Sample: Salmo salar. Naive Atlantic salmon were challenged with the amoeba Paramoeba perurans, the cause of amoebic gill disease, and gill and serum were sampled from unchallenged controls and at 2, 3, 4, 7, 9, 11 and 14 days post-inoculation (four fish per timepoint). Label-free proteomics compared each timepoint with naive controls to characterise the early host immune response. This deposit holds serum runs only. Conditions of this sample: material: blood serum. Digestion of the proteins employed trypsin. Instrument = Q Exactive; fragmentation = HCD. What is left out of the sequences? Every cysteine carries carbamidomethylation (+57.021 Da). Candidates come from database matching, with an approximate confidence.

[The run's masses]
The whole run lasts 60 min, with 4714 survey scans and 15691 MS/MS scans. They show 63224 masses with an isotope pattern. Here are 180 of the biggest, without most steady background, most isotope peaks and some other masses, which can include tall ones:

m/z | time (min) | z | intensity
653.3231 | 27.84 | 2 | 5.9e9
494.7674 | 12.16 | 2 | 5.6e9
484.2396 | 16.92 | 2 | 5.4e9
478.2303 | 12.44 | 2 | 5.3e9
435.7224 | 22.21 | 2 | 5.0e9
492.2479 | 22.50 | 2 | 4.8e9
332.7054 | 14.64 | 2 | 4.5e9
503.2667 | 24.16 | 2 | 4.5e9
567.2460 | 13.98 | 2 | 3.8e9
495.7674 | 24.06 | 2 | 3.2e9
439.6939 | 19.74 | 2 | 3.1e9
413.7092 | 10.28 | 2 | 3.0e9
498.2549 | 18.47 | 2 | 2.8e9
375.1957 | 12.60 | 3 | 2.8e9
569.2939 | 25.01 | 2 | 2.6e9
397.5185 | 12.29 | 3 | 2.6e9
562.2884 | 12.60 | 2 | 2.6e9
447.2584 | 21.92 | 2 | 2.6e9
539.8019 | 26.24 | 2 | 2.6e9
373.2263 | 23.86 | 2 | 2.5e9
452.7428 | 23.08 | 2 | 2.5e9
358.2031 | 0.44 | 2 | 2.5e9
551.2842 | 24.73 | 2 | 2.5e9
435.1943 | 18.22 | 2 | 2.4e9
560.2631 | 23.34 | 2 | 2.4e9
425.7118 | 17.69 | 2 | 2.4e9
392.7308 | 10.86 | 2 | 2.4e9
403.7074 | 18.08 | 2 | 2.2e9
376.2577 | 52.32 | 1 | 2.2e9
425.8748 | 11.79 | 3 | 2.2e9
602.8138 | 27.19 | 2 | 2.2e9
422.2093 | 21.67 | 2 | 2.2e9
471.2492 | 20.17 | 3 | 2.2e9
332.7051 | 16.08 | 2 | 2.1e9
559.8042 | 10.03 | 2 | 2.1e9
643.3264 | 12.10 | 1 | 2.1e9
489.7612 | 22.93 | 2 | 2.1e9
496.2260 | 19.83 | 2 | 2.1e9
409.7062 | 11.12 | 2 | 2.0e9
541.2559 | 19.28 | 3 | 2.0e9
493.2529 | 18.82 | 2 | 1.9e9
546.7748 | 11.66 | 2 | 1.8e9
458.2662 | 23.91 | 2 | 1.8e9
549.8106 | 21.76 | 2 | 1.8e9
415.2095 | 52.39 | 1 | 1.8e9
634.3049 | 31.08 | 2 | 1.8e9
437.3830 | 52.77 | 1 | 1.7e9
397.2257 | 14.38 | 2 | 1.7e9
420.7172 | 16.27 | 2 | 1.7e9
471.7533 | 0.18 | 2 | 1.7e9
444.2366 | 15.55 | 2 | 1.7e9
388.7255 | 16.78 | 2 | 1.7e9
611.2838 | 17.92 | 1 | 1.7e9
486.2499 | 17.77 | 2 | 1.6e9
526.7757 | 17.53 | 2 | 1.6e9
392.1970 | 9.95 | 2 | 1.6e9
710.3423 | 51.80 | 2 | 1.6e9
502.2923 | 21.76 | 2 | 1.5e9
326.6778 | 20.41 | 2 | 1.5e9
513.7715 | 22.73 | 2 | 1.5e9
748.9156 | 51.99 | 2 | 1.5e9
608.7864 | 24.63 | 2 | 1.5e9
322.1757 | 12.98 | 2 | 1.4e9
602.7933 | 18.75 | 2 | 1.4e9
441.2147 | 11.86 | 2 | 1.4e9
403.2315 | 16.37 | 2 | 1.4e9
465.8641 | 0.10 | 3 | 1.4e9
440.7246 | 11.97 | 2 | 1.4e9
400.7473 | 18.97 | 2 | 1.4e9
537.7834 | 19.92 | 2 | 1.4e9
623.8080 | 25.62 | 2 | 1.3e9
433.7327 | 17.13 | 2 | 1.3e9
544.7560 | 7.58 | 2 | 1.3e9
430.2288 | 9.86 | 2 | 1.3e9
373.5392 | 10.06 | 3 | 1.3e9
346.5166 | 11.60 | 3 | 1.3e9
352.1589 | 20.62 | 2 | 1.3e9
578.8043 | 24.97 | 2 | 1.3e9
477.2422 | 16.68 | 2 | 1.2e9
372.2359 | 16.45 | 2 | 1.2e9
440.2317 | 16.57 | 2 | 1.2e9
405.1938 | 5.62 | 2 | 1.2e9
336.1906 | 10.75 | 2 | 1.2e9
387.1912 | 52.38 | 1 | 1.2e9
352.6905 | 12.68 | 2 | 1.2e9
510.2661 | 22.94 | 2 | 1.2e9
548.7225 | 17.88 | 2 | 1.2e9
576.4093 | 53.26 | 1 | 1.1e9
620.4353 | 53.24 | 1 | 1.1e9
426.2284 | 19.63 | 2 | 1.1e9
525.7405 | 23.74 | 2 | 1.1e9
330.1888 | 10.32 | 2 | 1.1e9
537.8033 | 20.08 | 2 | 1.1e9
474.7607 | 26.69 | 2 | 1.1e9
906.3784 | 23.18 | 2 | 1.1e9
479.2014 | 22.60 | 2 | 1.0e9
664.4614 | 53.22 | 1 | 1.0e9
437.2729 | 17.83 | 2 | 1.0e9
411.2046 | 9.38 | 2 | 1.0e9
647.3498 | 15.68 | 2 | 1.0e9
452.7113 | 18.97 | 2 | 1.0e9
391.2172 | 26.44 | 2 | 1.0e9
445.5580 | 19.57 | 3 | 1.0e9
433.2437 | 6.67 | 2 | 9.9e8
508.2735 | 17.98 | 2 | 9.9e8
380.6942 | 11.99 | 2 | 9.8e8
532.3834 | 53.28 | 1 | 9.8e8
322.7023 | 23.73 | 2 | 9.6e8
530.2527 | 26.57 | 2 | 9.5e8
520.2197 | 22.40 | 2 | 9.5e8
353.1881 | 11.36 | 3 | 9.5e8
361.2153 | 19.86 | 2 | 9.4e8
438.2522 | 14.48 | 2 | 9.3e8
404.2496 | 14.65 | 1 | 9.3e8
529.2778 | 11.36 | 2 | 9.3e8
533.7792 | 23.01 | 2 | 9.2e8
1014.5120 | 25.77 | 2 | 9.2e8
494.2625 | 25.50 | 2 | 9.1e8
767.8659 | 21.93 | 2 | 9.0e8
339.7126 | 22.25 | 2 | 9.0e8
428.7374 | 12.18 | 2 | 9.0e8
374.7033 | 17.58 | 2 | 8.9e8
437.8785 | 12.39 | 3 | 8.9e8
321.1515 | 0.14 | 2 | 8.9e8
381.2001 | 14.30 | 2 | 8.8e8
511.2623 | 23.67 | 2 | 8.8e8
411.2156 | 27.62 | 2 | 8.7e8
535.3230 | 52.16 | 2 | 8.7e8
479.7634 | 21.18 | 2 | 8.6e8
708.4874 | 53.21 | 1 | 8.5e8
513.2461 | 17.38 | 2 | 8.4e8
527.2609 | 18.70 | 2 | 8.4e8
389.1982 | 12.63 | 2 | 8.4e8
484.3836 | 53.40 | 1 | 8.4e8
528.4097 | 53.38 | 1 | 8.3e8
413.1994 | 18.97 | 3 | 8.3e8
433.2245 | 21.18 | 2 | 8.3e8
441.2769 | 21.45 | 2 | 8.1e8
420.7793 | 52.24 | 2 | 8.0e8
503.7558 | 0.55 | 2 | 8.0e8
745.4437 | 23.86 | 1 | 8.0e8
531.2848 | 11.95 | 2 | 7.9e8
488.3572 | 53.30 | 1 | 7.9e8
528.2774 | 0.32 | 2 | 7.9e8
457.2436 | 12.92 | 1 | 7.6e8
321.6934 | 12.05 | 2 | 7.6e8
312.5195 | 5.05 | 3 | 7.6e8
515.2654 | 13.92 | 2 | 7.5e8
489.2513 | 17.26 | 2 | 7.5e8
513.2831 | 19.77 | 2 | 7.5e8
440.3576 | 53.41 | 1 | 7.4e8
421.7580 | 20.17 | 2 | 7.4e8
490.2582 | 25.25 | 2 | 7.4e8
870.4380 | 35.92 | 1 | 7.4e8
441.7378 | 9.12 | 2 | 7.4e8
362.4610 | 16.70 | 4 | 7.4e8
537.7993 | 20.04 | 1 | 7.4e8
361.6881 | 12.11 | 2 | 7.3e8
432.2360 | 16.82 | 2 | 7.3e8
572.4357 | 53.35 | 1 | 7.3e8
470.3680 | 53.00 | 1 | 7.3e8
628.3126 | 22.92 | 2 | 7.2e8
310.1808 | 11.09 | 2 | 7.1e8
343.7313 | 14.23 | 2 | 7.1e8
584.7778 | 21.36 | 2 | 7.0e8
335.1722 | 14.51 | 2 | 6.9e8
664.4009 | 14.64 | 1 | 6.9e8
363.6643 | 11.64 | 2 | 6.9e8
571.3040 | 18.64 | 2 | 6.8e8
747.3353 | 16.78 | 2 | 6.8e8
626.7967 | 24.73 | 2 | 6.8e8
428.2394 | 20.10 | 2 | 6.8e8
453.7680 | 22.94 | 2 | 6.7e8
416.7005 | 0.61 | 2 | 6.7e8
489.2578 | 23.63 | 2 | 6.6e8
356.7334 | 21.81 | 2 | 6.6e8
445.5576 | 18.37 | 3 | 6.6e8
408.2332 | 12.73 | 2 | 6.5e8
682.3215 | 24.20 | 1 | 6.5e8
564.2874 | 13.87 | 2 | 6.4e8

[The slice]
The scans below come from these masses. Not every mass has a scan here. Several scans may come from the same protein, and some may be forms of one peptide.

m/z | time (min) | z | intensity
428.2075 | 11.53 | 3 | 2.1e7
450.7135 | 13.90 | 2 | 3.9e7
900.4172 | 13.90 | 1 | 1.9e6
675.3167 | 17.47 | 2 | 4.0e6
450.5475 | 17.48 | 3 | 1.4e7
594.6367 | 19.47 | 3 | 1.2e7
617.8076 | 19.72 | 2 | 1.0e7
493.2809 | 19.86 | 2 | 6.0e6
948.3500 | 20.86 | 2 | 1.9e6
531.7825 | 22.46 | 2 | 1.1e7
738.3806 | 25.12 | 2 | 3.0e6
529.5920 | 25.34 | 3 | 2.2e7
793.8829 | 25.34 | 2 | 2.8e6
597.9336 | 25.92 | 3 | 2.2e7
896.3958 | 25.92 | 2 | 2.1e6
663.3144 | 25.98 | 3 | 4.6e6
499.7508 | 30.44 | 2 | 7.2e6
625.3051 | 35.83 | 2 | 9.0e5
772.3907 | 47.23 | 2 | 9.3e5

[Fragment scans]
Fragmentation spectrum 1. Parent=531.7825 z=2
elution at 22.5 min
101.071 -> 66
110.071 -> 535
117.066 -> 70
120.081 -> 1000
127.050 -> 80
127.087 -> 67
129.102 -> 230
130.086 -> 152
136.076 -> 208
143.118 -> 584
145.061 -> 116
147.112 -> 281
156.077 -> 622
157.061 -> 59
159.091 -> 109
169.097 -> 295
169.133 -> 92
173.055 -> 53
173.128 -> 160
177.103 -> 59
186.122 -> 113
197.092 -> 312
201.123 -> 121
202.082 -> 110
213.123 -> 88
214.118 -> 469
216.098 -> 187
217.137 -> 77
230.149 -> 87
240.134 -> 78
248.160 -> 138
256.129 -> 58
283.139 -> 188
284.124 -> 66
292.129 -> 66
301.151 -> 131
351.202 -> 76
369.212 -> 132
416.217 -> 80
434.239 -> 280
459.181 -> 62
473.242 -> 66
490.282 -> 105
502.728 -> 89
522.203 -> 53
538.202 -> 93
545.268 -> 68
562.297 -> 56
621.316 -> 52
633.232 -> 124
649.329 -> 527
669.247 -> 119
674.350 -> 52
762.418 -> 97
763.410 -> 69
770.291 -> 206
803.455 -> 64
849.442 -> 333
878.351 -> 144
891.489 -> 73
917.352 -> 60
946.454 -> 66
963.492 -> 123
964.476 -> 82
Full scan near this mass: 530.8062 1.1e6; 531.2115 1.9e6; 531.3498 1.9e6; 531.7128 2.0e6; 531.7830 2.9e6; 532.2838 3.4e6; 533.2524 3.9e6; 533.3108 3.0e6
Peptide matches: {"VNSLSQWTK": "99%"}
From: Coagulation factor X (proza, A0ABM3EXT5)
Labelled peaks: 101.071 -> imm(Q), 129.102 -> y1-H2O, 130.086 -> y1-NH3, 147.112 -> y1, 159.091 -> imm(W), 186.122 -> a2, 197.092 -> b2-NH3, 214.118 -> b2, 230.149 -> y2-H2O, 248.160 -> y2, 283.139 -> b3-H2O, 284.124 -> b3-NH3, 301.151 -> b3, 416.217 -> y7-H2O^2, 434.239 -> y3, 473.242 -> y8-H2O^2, 545.268 -> y4-NH3, 562.297 -> y4, 649.329 -> y5, 762.418 -> y6, 849.442 -> y7, 946.454 -> y8-NH3, 963.492 -> y8

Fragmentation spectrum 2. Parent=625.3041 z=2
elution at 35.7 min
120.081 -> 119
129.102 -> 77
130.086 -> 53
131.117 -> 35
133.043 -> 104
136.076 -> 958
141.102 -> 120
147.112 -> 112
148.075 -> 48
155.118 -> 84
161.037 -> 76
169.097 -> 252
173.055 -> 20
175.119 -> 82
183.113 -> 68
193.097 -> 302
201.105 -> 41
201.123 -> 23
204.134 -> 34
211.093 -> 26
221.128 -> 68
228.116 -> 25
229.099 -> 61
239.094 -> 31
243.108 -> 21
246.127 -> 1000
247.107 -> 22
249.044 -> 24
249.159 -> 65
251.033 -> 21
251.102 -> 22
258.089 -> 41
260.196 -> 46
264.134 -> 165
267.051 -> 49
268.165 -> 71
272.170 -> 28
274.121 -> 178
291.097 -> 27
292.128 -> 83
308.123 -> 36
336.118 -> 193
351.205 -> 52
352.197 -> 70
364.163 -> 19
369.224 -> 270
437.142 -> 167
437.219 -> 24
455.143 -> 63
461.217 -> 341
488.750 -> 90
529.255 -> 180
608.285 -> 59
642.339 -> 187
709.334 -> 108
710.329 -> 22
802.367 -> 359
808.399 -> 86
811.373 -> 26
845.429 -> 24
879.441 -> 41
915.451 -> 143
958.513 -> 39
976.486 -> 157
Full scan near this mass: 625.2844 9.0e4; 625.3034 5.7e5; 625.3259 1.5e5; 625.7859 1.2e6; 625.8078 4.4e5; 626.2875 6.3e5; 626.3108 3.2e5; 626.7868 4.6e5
Peptide matches: {"CIPAVTFPCGK": "99%"}
From: Coagulation factor X (proza, A0ABM3EXT5)
Labelled peaks: 120.081 -> imm(F), 129.102 -> y1-H2O, 130.086 -> y1-NH3, 133.043 -> a1, 147.112 -> y1, 204.134 -> y2, 246.127 -> a2, 268.165 -> int PAV, 274.121 -> b2, 364.163 -> y3, 461.217 -> y4, 488.750 -> y9^2, 608.285 -> y5, 709.334 -> y6, 808.399 -> y7, 879.441 -> y8, 976.486 -> y9
Further peaks fit a co-eluting peptide: DGYLCLCPPR (2+, m/z 625.79): 173.055 -> b2, 175.119 -> y1, 272.170 -> y2, 336.118 -> b3, 369.224 -> y3, 529.255 -> y4, 642.339 -> y5, 802.367 -> y6, 915.451 -> y7

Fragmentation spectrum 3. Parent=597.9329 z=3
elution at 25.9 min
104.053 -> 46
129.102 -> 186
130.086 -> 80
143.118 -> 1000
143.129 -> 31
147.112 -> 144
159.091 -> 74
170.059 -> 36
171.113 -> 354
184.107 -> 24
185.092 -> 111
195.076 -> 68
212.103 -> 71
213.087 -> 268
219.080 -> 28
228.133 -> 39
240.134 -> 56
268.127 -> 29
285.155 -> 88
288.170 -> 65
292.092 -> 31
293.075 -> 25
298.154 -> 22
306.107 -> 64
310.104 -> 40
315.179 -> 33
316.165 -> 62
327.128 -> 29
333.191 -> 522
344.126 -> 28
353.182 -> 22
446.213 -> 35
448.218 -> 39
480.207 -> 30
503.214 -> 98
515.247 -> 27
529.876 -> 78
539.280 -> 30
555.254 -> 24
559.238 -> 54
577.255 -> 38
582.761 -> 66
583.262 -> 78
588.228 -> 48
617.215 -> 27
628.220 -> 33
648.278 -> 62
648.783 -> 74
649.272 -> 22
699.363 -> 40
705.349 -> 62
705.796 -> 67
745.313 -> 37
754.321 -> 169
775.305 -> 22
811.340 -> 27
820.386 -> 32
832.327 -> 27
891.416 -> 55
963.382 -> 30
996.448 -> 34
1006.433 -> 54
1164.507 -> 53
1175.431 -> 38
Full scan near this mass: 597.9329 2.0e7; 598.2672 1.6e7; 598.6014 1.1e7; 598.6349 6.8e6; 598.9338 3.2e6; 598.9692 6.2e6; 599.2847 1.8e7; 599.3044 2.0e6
Peptide matches: {"GLNPDMGTDADKEDWK": "99%"}
From: L-lactate dehydrogenase (LOC106573043, A0A1S3MJX7)
Labelled peaks: 104.053 -> imm(M), 129.102 -> y1-H2O, 130.086 -> y1-NH3, 143.118 -> a2, 147.112 -> y1, 159.091 -> imm(W), 171.113 -> b2, 184.107 -> int NP-CO, 185.092 -> int PD-CO, 212.103 -> int NP, 213.087 -> int PD, 228.133 -> int LN, 268.127 -> b3-NH3, 285.155 -> b3, 315.179 -> y2-H2O, 316.165 -> y2-NH3, 327.128 -> int NPD, 333.191 -> y2, 344.126 -> int PDM, 353.182 -> y5^2, 446.213 -> y7^2, 448.218 -> y3, 480.207 -> b5-NH3, 503.214 -> y13^3, 577.255 -> y4, 582.761 -> y10^2, 583.262 -> y10^2+i, 648.278 -> y11^2, 648.783 -> y11^2+i, 705.349 -> y5, 705.796 -> y12^2, 745.313 -> y13-H2O^2, 754.321 -> y13^2, 811.340 -> y14^2, 820.386 -> y6, 891.416 -> y7, 1006.433 -> y8, 1164.507 -> y10

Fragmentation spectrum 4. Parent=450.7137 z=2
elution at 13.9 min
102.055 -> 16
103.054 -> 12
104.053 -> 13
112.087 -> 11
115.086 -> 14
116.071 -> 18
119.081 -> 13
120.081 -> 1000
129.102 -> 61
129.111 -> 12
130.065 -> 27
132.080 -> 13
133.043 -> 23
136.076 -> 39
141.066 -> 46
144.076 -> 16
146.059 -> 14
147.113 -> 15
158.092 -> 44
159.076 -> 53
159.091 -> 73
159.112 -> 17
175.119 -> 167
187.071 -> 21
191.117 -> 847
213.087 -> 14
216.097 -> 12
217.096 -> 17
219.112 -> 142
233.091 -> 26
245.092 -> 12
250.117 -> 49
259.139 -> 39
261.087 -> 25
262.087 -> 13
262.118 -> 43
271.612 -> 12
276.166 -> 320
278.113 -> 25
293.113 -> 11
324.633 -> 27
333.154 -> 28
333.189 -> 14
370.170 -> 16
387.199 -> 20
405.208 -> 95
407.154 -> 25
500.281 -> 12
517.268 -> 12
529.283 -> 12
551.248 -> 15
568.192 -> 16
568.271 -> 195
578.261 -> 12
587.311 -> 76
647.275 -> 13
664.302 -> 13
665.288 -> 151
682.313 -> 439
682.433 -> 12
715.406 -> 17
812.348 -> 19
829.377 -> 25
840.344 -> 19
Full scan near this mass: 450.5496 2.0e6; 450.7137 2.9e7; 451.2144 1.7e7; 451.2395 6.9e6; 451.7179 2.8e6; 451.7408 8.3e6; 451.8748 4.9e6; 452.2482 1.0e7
Peptide matches: {"AFNYETR": "99%"}
From: Hepatocyte growth factor-like protein isoform X1 (LOC106566001, A0A1S3LE48)
Labelled peaks: 102.055 -> imm(E), 112.087 -> imm(R-NH3), 120.081 -> imm(F), 136.076 -> imm(Y), 158.092 -> y1-NH3, 175.119 -> y1, 191.117 -> a2, 219.112 -> b2, 250.117 -> int NY-CO, 259.139 -> y2-NH3, 262.118 -> int FN, 276.166 -> y2, 278.113 -> int NY, 293.113 -> int YE, 333.154 -> b3, 387.199 -> y3-H2O, 405.208 -> y3, 407.154 -> int NYE, 551.248 -> y4-NH3, 568.271 -> y4, 664.302 -> y5-H2O, 665.288 -> y5-NH3, 682.313 -> y5, 812.348 -> y6-NH3, 829.377 -> y6

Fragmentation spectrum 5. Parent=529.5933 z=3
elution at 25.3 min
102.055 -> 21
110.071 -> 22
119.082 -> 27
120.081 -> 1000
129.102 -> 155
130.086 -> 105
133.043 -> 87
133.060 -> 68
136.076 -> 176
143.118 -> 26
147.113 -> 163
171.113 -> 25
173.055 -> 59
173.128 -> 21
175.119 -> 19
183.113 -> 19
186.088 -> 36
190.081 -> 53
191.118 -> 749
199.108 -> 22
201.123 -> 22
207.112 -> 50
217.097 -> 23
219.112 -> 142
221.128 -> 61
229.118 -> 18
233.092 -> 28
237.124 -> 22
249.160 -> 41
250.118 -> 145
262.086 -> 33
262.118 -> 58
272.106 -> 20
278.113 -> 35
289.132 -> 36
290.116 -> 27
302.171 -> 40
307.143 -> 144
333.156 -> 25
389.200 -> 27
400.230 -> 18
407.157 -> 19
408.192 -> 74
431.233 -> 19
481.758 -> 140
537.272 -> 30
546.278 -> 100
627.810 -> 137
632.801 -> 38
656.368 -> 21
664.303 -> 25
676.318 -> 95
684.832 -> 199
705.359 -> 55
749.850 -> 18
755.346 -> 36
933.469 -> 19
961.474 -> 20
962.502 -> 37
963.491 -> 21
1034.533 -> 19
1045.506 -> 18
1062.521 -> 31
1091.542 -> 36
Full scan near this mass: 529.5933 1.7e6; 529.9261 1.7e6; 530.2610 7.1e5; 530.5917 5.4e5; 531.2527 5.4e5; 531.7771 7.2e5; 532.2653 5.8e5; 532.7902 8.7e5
Relative to scan 4, the neutral mass is about 686.35 Da heavier. Recurring here: that scan's b2 and b3. Shifted by that mass: scan 4's y2 to 962.502 (y8 here), y3 to 1091.542 (y9 here).
Peptide matches: {"AFNYETRPSITCK": "99%"}
From: Hepatocyte growth factor-like protein isoform X1 (LOC106566001, A0A1S3LE48)
Labelled peaks: 102.055 -> imm(E), 120.081 -> imm(F), 129.102 -> y1-H2O, 130.086 -> y1-NH3, 133.043 -> imm(C(cam)), 136.076 -> imm(Y), 147.113 -> y1, 173.128 -> int SI-CO, 183.113 -> int SI-H2O, 191.118 -> a2, 201.123 -> int SI, 219.112 -> b2, 250.118 -> int NY-CO, 262.086 -> int TC, 262.118 -> int FN, 278.113 -> int NY, 289.132 -> y2-H2O, 290.116 -> y2-NH3, 302.171 -> int SIT, 307.143 -> y2, 333.156 -> b3, 407.157 -> int NYE, 408.192 -> y3, 431.233 -> y7^2, 481.758 -> y8^2, 537.272 -> y9-H2O^2, 546.278 -> y9^2, 627.810 -> y10^2, 676.318 -> y11-NH3^2, 684.832 -> y11^2, 705.359 -> y6, 749.850 -> y12-NH3^2, 962.502 -> y8, 1091.542 -> y9

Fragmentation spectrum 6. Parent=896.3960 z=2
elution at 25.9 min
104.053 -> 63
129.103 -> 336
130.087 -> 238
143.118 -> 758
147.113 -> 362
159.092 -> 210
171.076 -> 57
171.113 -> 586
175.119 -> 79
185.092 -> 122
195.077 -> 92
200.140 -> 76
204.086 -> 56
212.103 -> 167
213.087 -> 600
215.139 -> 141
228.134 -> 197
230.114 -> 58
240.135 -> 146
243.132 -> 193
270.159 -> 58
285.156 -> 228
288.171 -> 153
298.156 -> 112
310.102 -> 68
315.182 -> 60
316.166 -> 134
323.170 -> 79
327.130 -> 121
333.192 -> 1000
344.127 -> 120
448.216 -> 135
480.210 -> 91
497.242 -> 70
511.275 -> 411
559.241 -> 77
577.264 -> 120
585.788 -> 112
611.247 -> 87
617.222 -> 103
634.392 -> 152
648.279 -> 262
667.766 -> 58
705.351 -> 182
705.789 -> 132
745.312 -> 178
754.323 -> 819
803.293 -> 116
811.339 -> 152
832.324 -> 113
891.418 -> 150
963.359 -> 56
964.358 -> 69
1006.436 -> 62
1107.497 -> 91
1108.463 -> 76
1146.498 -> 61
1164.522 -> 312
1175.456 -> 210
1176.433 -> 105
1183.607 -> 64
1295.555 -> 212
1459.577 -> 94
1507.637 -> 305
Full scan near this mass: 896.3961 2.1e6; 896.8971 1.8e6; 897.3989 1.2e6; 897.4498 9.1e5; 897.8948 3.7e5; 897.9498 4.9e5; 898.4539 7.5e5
Same neutral mass as scan 3, at another charge and at about the same time. The peaks in common include that scan's y5, y7, y8, y10, y11^2, y12^2, y13^2 and y14^2.
Peptide matches: {"GLNPDMGTDADKEDWK": "99%"}
From: L-lactate dehydrogenase (LOC106573043, A0A1S3MJX7)
Labelled peaks: 104.053 -> imm(M), 129.103 -> y1-H2O, 130.087 -> y1-NH3, 143.118 -> a2, 147.113 -> y1, 159.092 -> imm(W), 171.113 -> b2, 185.092 -> int PD-CO, 200.140 -> int LN-CO, 212.103 -> int NP, 213.087 -> int PD, 228.134 -> int LN, 285.156 -> b3, 315.182 -> y2-H2O, 316.166 -> y2-NH3, 327.130 -> int NPD, 333.192 -> y2, 344.127 -> int PDM, 448.216 -> y3, 480.210 -> b5-NH3, 497.242 -> b5, 559.241 -> y4-H2O, 577.264 -> y4, 611.247 -> b6-NH3, 617.222 -> int PDMGTD, 648.279 -> y11^2, 705.351 -> y5, 705.789 -> y12^2, 745.312 -> y13-H2O^2, 754.323 -> y13^2, 811.339 -> y14^2, 891.418 -> y7, 1006.436 -> y8, 1107.497 -> y9, 1146.498 -> y10-H2O, 1164.522 -> y10, 1295.555 -> y11, 1459.577 -> b14, 1507.637 -> y13

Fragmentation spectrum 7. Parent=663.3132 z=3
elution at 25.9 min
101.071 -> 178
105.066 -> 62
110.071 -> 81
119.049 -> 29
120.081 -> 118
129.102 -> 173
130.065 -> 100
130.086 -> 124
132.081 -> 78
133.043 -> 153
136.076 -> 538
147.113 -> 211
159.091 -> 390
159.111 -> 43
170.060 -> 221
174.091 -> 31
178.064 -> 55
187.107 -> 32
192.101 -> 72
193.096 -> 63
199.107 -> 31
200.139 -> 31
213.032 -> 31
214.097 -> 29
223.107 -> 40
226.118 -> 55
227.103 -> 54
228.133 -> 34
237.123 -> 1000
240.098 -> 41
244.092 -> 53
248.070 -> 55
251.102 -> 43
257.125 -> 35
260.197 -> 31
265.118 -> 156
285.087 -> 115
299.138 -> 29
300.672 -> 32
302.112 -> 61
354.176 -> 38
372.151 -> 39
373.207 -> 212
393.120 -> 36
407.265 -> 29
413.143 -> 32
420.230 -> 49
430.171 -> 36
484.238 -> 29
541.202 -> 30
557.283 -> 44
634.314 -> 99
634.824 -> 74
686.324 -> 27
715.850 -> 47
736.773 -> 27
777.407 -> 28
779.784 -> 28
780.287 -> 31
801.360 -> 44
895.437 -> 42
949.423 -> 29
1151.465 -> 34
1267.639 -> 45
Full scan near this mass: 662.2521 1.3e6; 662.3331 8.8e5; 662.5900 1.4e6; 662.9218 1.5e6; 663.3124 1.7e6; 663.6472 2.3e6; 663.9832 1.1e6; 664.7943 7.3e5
Peptide matches: {"WDQQYPQQHIYQPEK": "99%"}
From: a variant or close relative of Hepatocyte growth factor-like protein isoform X1 (LOC106566001, A0A1S3LE48)
Labelled peaks: 101.071 -> imm(Q), 110.071 -> imm(H), 129.102 -> y1-H2O, 130.086 -> y1-NH3, 136.076 -> imm(Y), 147.113 -> y1, 159.091 -> imm(W), 187.107 -> y3^2, 302.112 -> b2, 354.176 -> int PQQ, 372.151 -> int DQQ, 373.207 -> y3, 413.143 -> b3-NH3, 430.171 -> b3, 484.238 -> y4-NH3, 541.202 -> b4-NH3, 715.850 -> y11^2, 777.407 -> y6, 1267.639 -> y10

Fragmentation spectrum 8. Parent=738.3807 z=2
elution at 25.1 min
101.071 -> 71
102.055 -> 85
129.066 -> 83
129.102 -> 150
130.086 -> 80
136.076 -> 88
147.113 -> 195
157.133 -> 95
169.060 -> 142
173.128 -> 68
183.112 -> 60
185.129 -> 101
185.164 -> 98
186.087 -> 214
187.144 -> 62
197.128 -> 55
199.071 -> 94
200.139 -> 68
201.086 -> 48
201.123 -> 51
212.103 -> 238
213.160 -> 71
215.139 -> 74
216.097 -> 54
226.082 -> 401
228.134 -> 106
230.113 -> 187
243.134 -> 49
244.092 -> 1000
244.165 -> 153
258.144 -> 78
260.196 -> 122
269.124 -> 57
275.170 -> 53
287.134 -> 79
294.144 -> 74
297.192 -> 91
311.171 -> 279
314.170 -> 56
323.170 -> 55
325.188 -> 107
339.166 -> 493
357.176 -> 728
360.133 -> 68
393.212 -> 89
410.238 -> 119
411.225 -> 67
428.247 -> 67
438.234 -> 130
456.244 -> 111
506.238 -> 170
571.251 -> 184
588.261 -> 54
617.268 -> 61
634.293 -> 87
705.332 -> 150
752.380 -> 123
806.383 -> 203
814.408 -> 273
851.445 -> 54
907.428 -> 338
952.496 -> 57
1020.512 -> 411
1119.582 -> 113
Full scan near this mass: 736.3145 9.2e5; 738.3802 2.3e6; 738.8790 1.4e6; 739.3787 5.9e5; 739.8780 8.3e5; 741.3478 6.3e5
Peptide matches: {"ENLVLTTAQCAQK": "99%"}
From: Coagulation factor X (proza, A0ABM3EXT5)
Labelled peaks: 101.071 -> imm(Q), 102.055 -> a1, 129.102 -> y1-H2O, 130.086 -> y1-NH3, 147.113 -> y1, 185.164 -> int LV-CO, 187.144 -> int LT-CO, 197.128 -> int LT-H2O, 200.139 -> int NL-CO, 213.160 -> int LV, 215.139 -> int LT, 216.097 -> a2, 226.082 -> b2-H2O, 228.134 -> int NL, 244.092 -> b2, 258.144 -> y2-NH3, 275.170 -> y2, 339.166 -> b3-H2O, 357.176 -> b3, 360.133 -> int AQC, 428.247 -> a4, 438.234 -> b4-H2O, 456.244 -> b4, 506.238 -> y4, 617.268 -> y5-NH3, 634.293 -> y5, 705.332 -> y6, 806.383 -> y7, 907.428 -> y8, 1020.512 -> y9, 1119.582 -> y10

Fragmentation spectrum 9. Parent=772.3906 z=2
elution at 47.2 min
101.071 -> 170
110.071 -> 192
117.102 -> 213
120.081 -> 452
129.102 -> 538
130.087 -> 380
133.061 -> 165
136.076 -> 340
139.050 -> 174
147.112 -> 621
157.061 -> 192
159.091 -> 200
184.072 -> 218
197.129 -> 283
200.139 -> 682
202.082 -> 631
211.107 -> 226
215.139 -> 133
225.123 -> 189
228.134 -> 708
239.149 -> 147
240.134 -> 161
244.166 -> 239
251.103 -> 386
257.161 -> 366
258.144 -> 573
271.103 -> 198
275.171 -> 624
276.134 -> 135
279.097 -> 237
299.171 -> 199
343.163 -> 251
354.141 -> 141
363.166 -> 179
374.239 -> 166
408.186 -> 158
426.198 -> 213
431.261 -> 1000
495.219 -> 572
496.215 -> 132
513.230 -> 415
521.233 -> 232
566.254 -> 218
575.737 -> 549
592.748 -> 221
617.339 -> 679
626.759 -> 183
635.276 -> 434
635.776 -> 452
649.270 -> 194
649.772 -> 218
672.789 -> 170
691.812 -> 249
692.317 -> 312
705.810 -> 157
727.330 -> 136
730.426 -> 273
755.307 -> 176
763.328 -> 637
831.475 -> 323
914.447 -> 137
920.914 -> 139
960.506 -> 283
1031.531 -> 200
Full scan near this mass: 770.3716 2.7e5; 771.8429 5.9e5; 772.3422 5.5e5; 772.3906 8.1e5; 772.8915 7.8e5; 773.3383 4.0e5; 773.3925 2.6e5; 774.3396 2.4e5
Peptide matches: {"(-17.03)-QLSNSAETLWGVQK": "99%"}
From: L-lactate dehydrogenase (LOC106573043, A0A1S3MJX7)
Labelled peaks: 101.071 -> imm(Q), 129.102 -> y1-H2O, 130.087 -> y1-NH3, 147.112 -> y1, 159.091 -> imm(W), 197.129 -> a2, 225.123 -> b2, 257.161 -> y2-H2O, 258.144 -> y2-NH3, 275.171 -> y2, 374.239 -> y3, 408.186 -> b4-H2O, 426.198 -> b4, 431.261 -> y4, 495.219 -> b5-H2O, 513.230 -> b5, 566.254 -> b6-H2O, 617.339 -> y5, 730.426 -> y6, 831.475 -> y7, 960.506 -> y8

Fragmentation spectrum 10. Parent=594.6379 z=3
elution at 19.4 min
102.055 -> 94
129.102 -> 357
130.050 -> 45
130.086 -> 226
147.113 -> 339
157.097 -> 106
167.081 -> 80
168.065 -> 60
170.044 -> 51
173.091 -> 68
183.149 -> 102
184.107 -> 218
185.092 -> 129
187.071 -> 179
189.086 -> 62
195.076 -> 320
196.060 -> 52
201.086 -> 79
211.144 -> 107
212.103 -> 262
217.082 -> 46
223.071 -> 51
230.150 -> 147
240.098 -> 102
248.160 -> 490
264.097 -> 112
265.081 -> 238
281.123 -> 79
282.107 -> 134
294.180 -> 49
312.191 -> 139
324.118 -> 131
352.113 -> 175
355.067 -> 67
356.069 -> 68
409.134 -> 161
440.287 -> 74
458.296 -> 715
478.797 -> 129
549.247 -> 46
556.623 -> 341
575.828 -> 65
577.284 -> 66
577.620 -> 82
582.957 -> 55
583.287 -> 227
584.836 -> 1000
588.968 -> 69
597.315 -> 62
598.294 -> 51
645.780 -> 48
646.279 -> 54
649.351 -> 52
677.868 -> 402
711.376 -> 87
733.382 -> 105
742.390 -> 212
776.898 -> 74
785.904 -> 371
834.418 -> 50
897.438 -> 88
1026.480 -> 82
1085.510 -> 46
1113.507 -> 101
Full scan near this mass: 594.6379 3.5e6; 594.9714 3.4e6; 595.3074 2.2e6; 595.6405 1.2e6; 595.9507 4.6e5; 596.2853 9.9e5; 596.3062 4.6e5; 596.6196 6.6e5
Peptide matches: {"NPSEGEPDRQTIPLTK": "99%"}
From: a variant or close relative of Hepatocyte growth factor-like protein isoform X1 (LOC106566001, A0A1S3LE48)
Labelled peaks: 102.055 -> imm(E), 129.102 -> y1-H2O, 130.086 -> y1-NH3, 147.113 -> y1, 157.097 -> int PS-CO, 167.081 -> int PS-H2O, 183.149 -> int IP-CO, 184.107 -> a2, 185.092 -> int PS, 187.071 -> int EG, 189.086 -> int SE-CO, 195.076 -> b2-NH3, 211.144 -> int IP, 212.103 -> b2, 217.082 -> int SE, 230.150 -> y2-H2O, 248.160 -> y2, 281.123 -> b3-H2O, 282.107 -> b3-NH3, 294.180 -> int TIP-H2O, 312.191 -> int TIP, 440.287 -> y4-H2O, 458.296 -> y4, 478.797 -> y8^2, 556.623 -> y15^3, 575.828 -> y10-H2O^2, 584.836 -> y10^2, 588.968 -> p-NH3^3, 598.294 -> int PDRQT, 649.351 -> y11^2, 677.868 -> y12^2, 711.376 -> int PDRQTI, 733.382 -> y13-H2O^2, 742.390 -> y13^2, 776.898 -> y14-H2O^2, 785.904 -> y14^2

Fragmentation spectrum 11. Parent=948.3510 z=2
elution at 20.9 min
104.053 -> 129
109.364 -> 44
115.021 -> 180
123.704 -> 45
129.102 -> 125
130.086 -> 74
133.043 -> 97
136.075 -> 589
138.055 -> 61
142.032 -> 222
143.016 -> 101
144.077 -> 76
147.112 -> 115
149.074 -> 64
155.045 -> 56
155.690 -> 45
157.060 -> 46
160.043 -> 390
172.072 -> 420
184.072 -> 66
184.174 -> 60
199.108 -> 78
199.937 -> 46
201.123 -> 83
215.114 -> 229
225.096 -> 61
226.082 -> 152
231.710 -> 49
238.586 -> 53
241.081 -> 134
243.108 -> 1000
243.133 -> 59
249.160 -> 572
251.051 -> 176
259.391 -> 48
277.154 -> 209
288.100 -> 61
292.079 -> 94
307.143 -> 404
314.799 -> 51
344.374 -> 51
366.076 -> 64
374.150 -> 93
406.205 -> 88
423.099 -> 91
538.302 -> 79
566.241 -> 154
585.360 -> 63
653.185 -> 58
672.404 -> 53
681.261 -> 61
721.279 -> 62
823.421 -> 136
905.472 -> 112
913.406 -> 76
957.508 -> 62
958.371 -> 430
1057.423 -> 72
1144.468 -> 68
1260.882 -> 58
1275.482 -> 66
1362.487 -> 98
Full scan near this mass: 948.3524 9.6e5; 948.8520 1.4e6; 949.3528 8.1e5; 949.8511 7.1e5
Peptide matches: {"NGAM(+15.99)CSDSVGGYDCVCK": "99%"}
From: Coagulation factor X (proza, A0ABM3EXT5)
Labelled peaks: 104.053 -> imm(M), 129.102 -> y1-H2O, 130.086 -> y1-NH3, 133.043 -> imm(C(cam)), 136.075 -> imm(Y), 144.077 -> a2, 147.112 -> y1, 155.045 -> b2-NH3, 172.072 -> b2, 215.114 -> a3, 225.096 -> b3-H2O, 226.082 -> b3-NH3, 243.108 -> b3, 307.143 -> y2, 566.241 -> y4, 681.261 -> y5, 958.371 -> y8, 1144.468 -> y10

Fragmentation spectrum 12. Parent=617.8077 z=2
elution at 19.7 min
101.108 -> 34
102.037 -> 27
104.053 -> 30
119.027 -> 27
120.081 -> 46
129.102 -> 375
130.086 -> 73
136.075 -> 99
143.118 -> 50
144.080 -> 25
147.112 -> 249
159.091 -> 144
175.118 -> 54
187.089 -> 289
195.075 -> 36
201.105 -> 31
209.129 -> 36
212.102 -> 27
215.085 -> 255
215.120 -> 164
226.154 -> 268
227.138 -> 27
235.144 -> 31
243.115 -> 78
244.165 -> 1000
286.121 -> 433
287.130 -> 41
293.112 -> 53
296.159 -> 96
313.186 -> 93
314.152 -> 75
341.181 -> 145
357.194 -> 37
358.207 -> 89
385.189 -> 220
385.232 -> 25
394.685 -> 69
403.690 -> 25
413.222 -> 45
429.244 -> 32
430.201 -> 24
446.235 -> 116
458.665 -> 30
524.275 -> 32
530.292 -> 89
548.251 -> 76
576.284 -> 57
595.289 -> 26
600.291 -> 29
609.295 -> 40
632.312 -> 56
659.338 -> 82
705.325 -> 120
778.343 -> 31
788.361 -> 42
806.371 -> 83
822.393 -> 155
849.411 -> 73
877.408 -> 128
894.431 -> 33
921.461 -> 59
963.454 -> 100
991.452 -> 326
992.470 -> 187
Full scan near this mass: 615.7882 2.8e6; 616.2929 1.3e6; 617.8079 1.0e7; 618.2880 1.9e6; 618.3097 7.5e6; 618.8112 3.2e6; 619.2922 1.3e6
Peptide matches: {"KEM(+15.99)SKQEGGPK": "30%", "something unlisted": "70%"}
From: E3 ubiquitin-protein ligase (LOC106567006, A0A1S3LK15), if the peptide is right
Labelled peaks: 101.108 -> a1, 104.053 -> imm(M), 129.102 -> y1-H2O, 130.086 -> y1-NH3, 147.112 -> y1, 212.102 -> int GGP, 226.154 -> y2-H2O, 227.138 -> y2-NH3, 244.165 -> y2, 341.181 -> y4-NH3, 358.207 -> y4, 430.201 -> b7-H2O^2, 609.295 -> p-NH3^2, 849.411 -> a7, 877.408 -> b7, 963.454 -> a9, 991.452 -> b9

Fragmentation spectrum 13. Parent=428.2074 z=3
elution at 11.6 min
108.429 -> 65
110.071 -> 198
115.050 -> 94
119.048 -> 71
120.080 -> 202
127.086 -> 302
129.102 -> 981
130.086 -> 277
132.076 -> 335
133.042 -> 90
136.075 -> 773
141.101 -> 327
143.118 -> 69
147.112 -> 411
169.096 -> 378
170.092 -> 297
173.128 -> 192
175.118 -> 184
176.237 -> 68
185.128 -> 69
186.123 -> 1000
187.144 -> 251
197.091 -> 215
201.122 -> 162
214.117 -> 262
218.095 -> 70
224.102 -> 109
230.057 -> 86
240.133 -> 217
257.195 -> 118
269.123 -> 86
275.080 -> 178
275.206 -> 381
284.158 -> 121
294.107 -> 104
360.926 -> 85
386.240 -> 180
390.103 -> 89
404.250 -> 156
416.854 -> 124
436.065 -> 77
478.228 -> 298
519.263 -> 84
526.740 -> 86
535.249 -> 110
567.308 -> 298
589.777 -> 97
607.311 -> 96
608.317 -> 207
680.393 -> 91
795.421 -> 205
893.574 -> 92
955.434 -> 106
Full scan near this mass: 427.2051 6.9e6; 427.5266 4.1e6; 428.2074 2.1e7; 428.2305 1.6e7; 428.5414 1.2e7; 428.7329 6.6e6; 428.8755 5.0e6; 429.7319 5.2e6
Peptide matches: {"NVNCDLYEKK": "99%"}
From: Hepatocyte growth factor-like protein isoform X1 (LOC106566001, A0A1S3LE48)
Labelled peaks: 129.102 -> y1-H2O, 130.086 -> y1-NH3, 133.042 -> imm(C(cam)), 136.075 -> imm(Y), 147.112 -> y1, 186.123 -> a2, 197.091 -> b2-NH3, 214.117 -> b2, 257.195 -> y2-H2O, 275.080 -> int NC, 275.206 -> y2, 284.158 -> y4^2, 386.240 -> y3-H2O, 390.103 -> int NCD, 404.250 -> y3, 478.228 -> y7^2, 526.740 -> y8-NH3^2, 535.249 -> y8^2, 567.308 -> y4, 680.393 -> y5, 795.421 -> y6

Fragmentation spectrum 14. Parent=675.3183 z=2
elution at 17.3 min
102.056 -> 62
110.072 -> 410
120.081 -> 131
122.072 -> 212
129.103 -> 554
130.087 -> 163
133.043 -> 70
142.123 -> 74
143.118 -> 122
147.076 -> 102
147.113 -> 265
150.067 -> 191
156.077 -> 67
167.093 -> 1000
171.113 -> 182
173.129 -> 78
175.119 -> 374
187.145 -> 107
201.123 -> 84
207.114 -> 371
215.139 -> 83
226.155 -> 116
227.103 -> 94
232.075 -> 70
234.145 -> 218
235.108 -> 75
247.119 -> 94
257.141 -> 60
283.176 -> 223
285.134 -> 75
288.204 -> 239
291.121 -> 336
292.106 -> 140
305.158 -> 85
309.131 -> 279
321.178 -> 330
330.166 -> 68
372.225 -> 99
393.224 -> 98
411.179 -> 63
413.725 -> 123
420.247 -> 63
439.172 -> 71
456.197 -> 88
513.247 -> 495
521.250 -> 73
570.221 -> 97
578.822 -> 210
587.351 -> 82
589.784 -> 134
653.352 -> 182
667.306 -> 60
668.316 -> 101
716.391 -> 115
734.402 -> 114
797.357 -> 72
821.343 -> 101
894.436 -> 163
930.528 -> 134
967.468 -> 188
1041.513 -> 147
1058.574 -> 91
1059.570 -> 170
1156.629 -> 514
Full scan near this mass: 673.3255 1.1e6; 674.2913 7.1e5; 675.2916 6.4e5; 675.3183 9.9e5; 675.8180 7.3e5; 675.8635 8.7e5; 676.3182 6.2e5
Peptide matches: {"GNHFCGGSLVSSK": "99%"}
From: Hepatocyte growth factor-like protein isoform X1 (LOC106566001, A0A1S3LE48)
Labelled peaks: 110.072 -> imm(H), 120.081 -> imm(F), 129.103 -> y1-H2O, 130.087 -> y1-NH3, 133.043 -> imm(C(cam)), 147.113 -> y1, 234.145 -> y2, 291.121 -> b3-H2O, 292.106 -> b3-NH3, 309.131 -> b3, 321.178 -> y3, 420.247 -> y4, 439.172 -> b4-NH3, 456.197 -> b4, 521.250 -> y10^2, 589.784 -> y11^2, 716.391 -> y8-H2O, 734.402 -> y8, 894.436 -> y9, 1041.513 -> y10

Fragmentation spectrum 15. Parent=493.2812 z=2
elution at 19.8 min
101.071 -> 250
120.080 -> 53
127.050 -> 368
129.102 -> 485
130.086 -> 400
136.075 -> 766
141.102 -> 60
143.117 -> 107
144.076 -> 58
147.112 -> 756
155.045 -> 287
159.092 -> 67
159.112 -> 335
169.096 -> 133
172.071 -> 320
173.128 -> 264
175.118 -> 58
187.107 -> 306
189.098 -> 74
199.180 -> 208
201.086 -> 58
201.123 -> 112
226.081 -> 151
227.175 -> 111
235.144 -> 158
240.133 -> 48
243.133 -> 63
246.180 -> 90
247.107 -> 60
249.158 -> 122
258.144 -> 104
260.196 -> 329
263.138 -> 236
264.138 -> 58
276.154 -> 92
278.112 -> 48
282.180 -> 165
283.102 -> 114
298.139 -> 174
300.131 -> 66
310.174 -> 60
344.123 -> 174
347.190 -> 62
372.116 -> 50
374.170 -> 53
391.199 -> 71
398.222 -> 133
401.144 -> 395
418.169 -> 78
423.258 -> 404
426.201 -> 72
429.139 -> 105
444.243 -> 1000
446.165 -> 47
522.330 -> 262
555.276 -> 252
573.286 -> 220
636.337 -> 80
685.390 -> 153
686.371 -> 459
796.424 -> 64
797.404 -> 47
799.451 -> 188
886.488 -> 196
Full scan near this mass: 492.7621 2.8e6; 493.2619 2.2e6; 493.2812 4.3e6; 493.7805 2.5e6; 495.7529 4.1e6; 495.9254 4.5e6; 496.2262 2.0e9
Peptide matches: {"VSIIEPAEK": "99%"}
From: a variant or close relative of Hepatocyte growth factor-like protein isoform X1 (LOC106566001, A0A1S3LE48)
Labelled peaks: 129.102 -> y1-H2O, 130.086 -> y1-NH3, 147.112 -> y1, 159.112 -> a2, 169.096 -> b2-H2O, 187.107 -> b2, 258.144 -> y2-H2O, 276.154 -> y2, 282.180 -> b3-H2O, 298.139 -> int EPA, 347.190 -> y3, 444.243 -> y4, 555.276 -> y5-H2O, 573.286 -> y5, 686.371 -> y6, 799.451 -> y7, 886.488 -> y8
Further peaks fit a co-eluting peptide: GNQYVYLK (2+, m/z 492.76): 172.071 -> b2, 260.196 -> y2, 300.131 -> b3, 423.258 -> y3, 522.330 -> y4, 685.390 -> y5

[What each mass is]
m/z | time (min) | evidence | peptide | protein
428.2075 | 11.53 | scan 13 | NVNCDLYEKK | Hepatocyte growth factor-like protein isoform X1 (A0A1S3LE48)
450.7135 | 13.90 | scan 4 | AFNYETR | Hepatocyte growth factor-like protein isoform X1 (A0A1S3LE48)
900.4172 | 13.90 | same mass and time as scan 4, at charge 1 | AFNYETR | Hepatocyte growth factor-like protein isoform X1 (A0A1S3LE48)
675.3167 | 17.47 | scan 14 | GNHFCGGSLVSSK | Hepatocyte growth factor-like protein isoform X1 (A0A1S3LE48)
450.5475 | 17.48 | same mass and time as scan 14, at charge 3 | GNHFCGGSLVSSK | Hepatocyte growth factor-like protein isoform X1 (A0A1S3LE48)
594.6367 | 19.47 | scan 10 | NPSEGEPDRQTIPLTK | a variant or close relative of Hepatocyte growth factor-like protein isoform X1 (A0A1S3LE48)
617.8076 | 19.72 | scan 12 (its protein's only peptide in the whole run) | KEM(+15.99)SKQEGGPK (only a guess) | E3 ubiquitin-protein ligase (A0A1S3LK15), if the peptide is right (rests on one peptide)
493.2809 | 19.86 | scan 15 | VSIIEPAEK | a variant or close relative of Hepatocyte growth factor-like protein isoform X1 (A0A1S3LE48)
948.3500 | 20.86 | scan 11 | NGAM(+15.99)CSDSVGGYDCVCK | proza
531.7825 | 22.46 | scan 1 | VNSLSQWTK | proza
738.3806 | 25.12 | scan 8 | ENLVLTTAQCAQK | proza
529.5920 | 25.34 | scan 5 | AFNYETRPSITCK | Hepatocyte growth factor-like protein isoform X1 (A0A1S3LE48)
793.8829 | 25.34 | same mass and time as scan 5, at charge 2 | AFNYETRPSITCK | Hepatocyte growth factor-like protein isoform X1 (A0A1S3LE48)
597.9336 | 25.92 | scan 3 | GLNPDMGTDADKEDWK | L-lactate dehydrogenase (A0A1S3MJX7)
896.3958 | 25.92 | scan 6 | GLNPDMGTDADKEDWK | L-lactate dehydrogenase (A0A1S3MJX7)
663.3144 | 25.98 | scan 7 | WDQQYPQQHIYQPEK | a variant or close relative of Hepatocyte growth factor-like protein isoform X1 (A0A1S3LE48)
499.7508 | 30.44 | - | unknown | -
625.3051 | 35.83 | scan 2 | CIPAVTFPCGK | proza
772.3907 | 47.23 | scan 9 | (-17.03)-QLSNSAETLWGVQK | L-lactate dehydrogenase (A0A1S3MJX7)

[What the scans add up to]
- Scans 1, 2, 8 and 11: 4 peptides of Coagulation factor X (proza, A0ABM3EXT5). These scans cover residues 107-123, 175-194 and 236-248 of its 434 residues.
- Scans 3, 6 and 9: 2 peptides of L-lactate dehydrogenase (LOC106573043, A0A1S3MJX7). These scans cover residues 213-228 and 315-328 of its 332 residues.
- Scans 4, 5, 7, 10, 13, 14 and 15: 7 peptides of Hepatocyte growth factor-like protein isoform X1 (LOC106566001, A0A1S3LE48) or of its close relatives.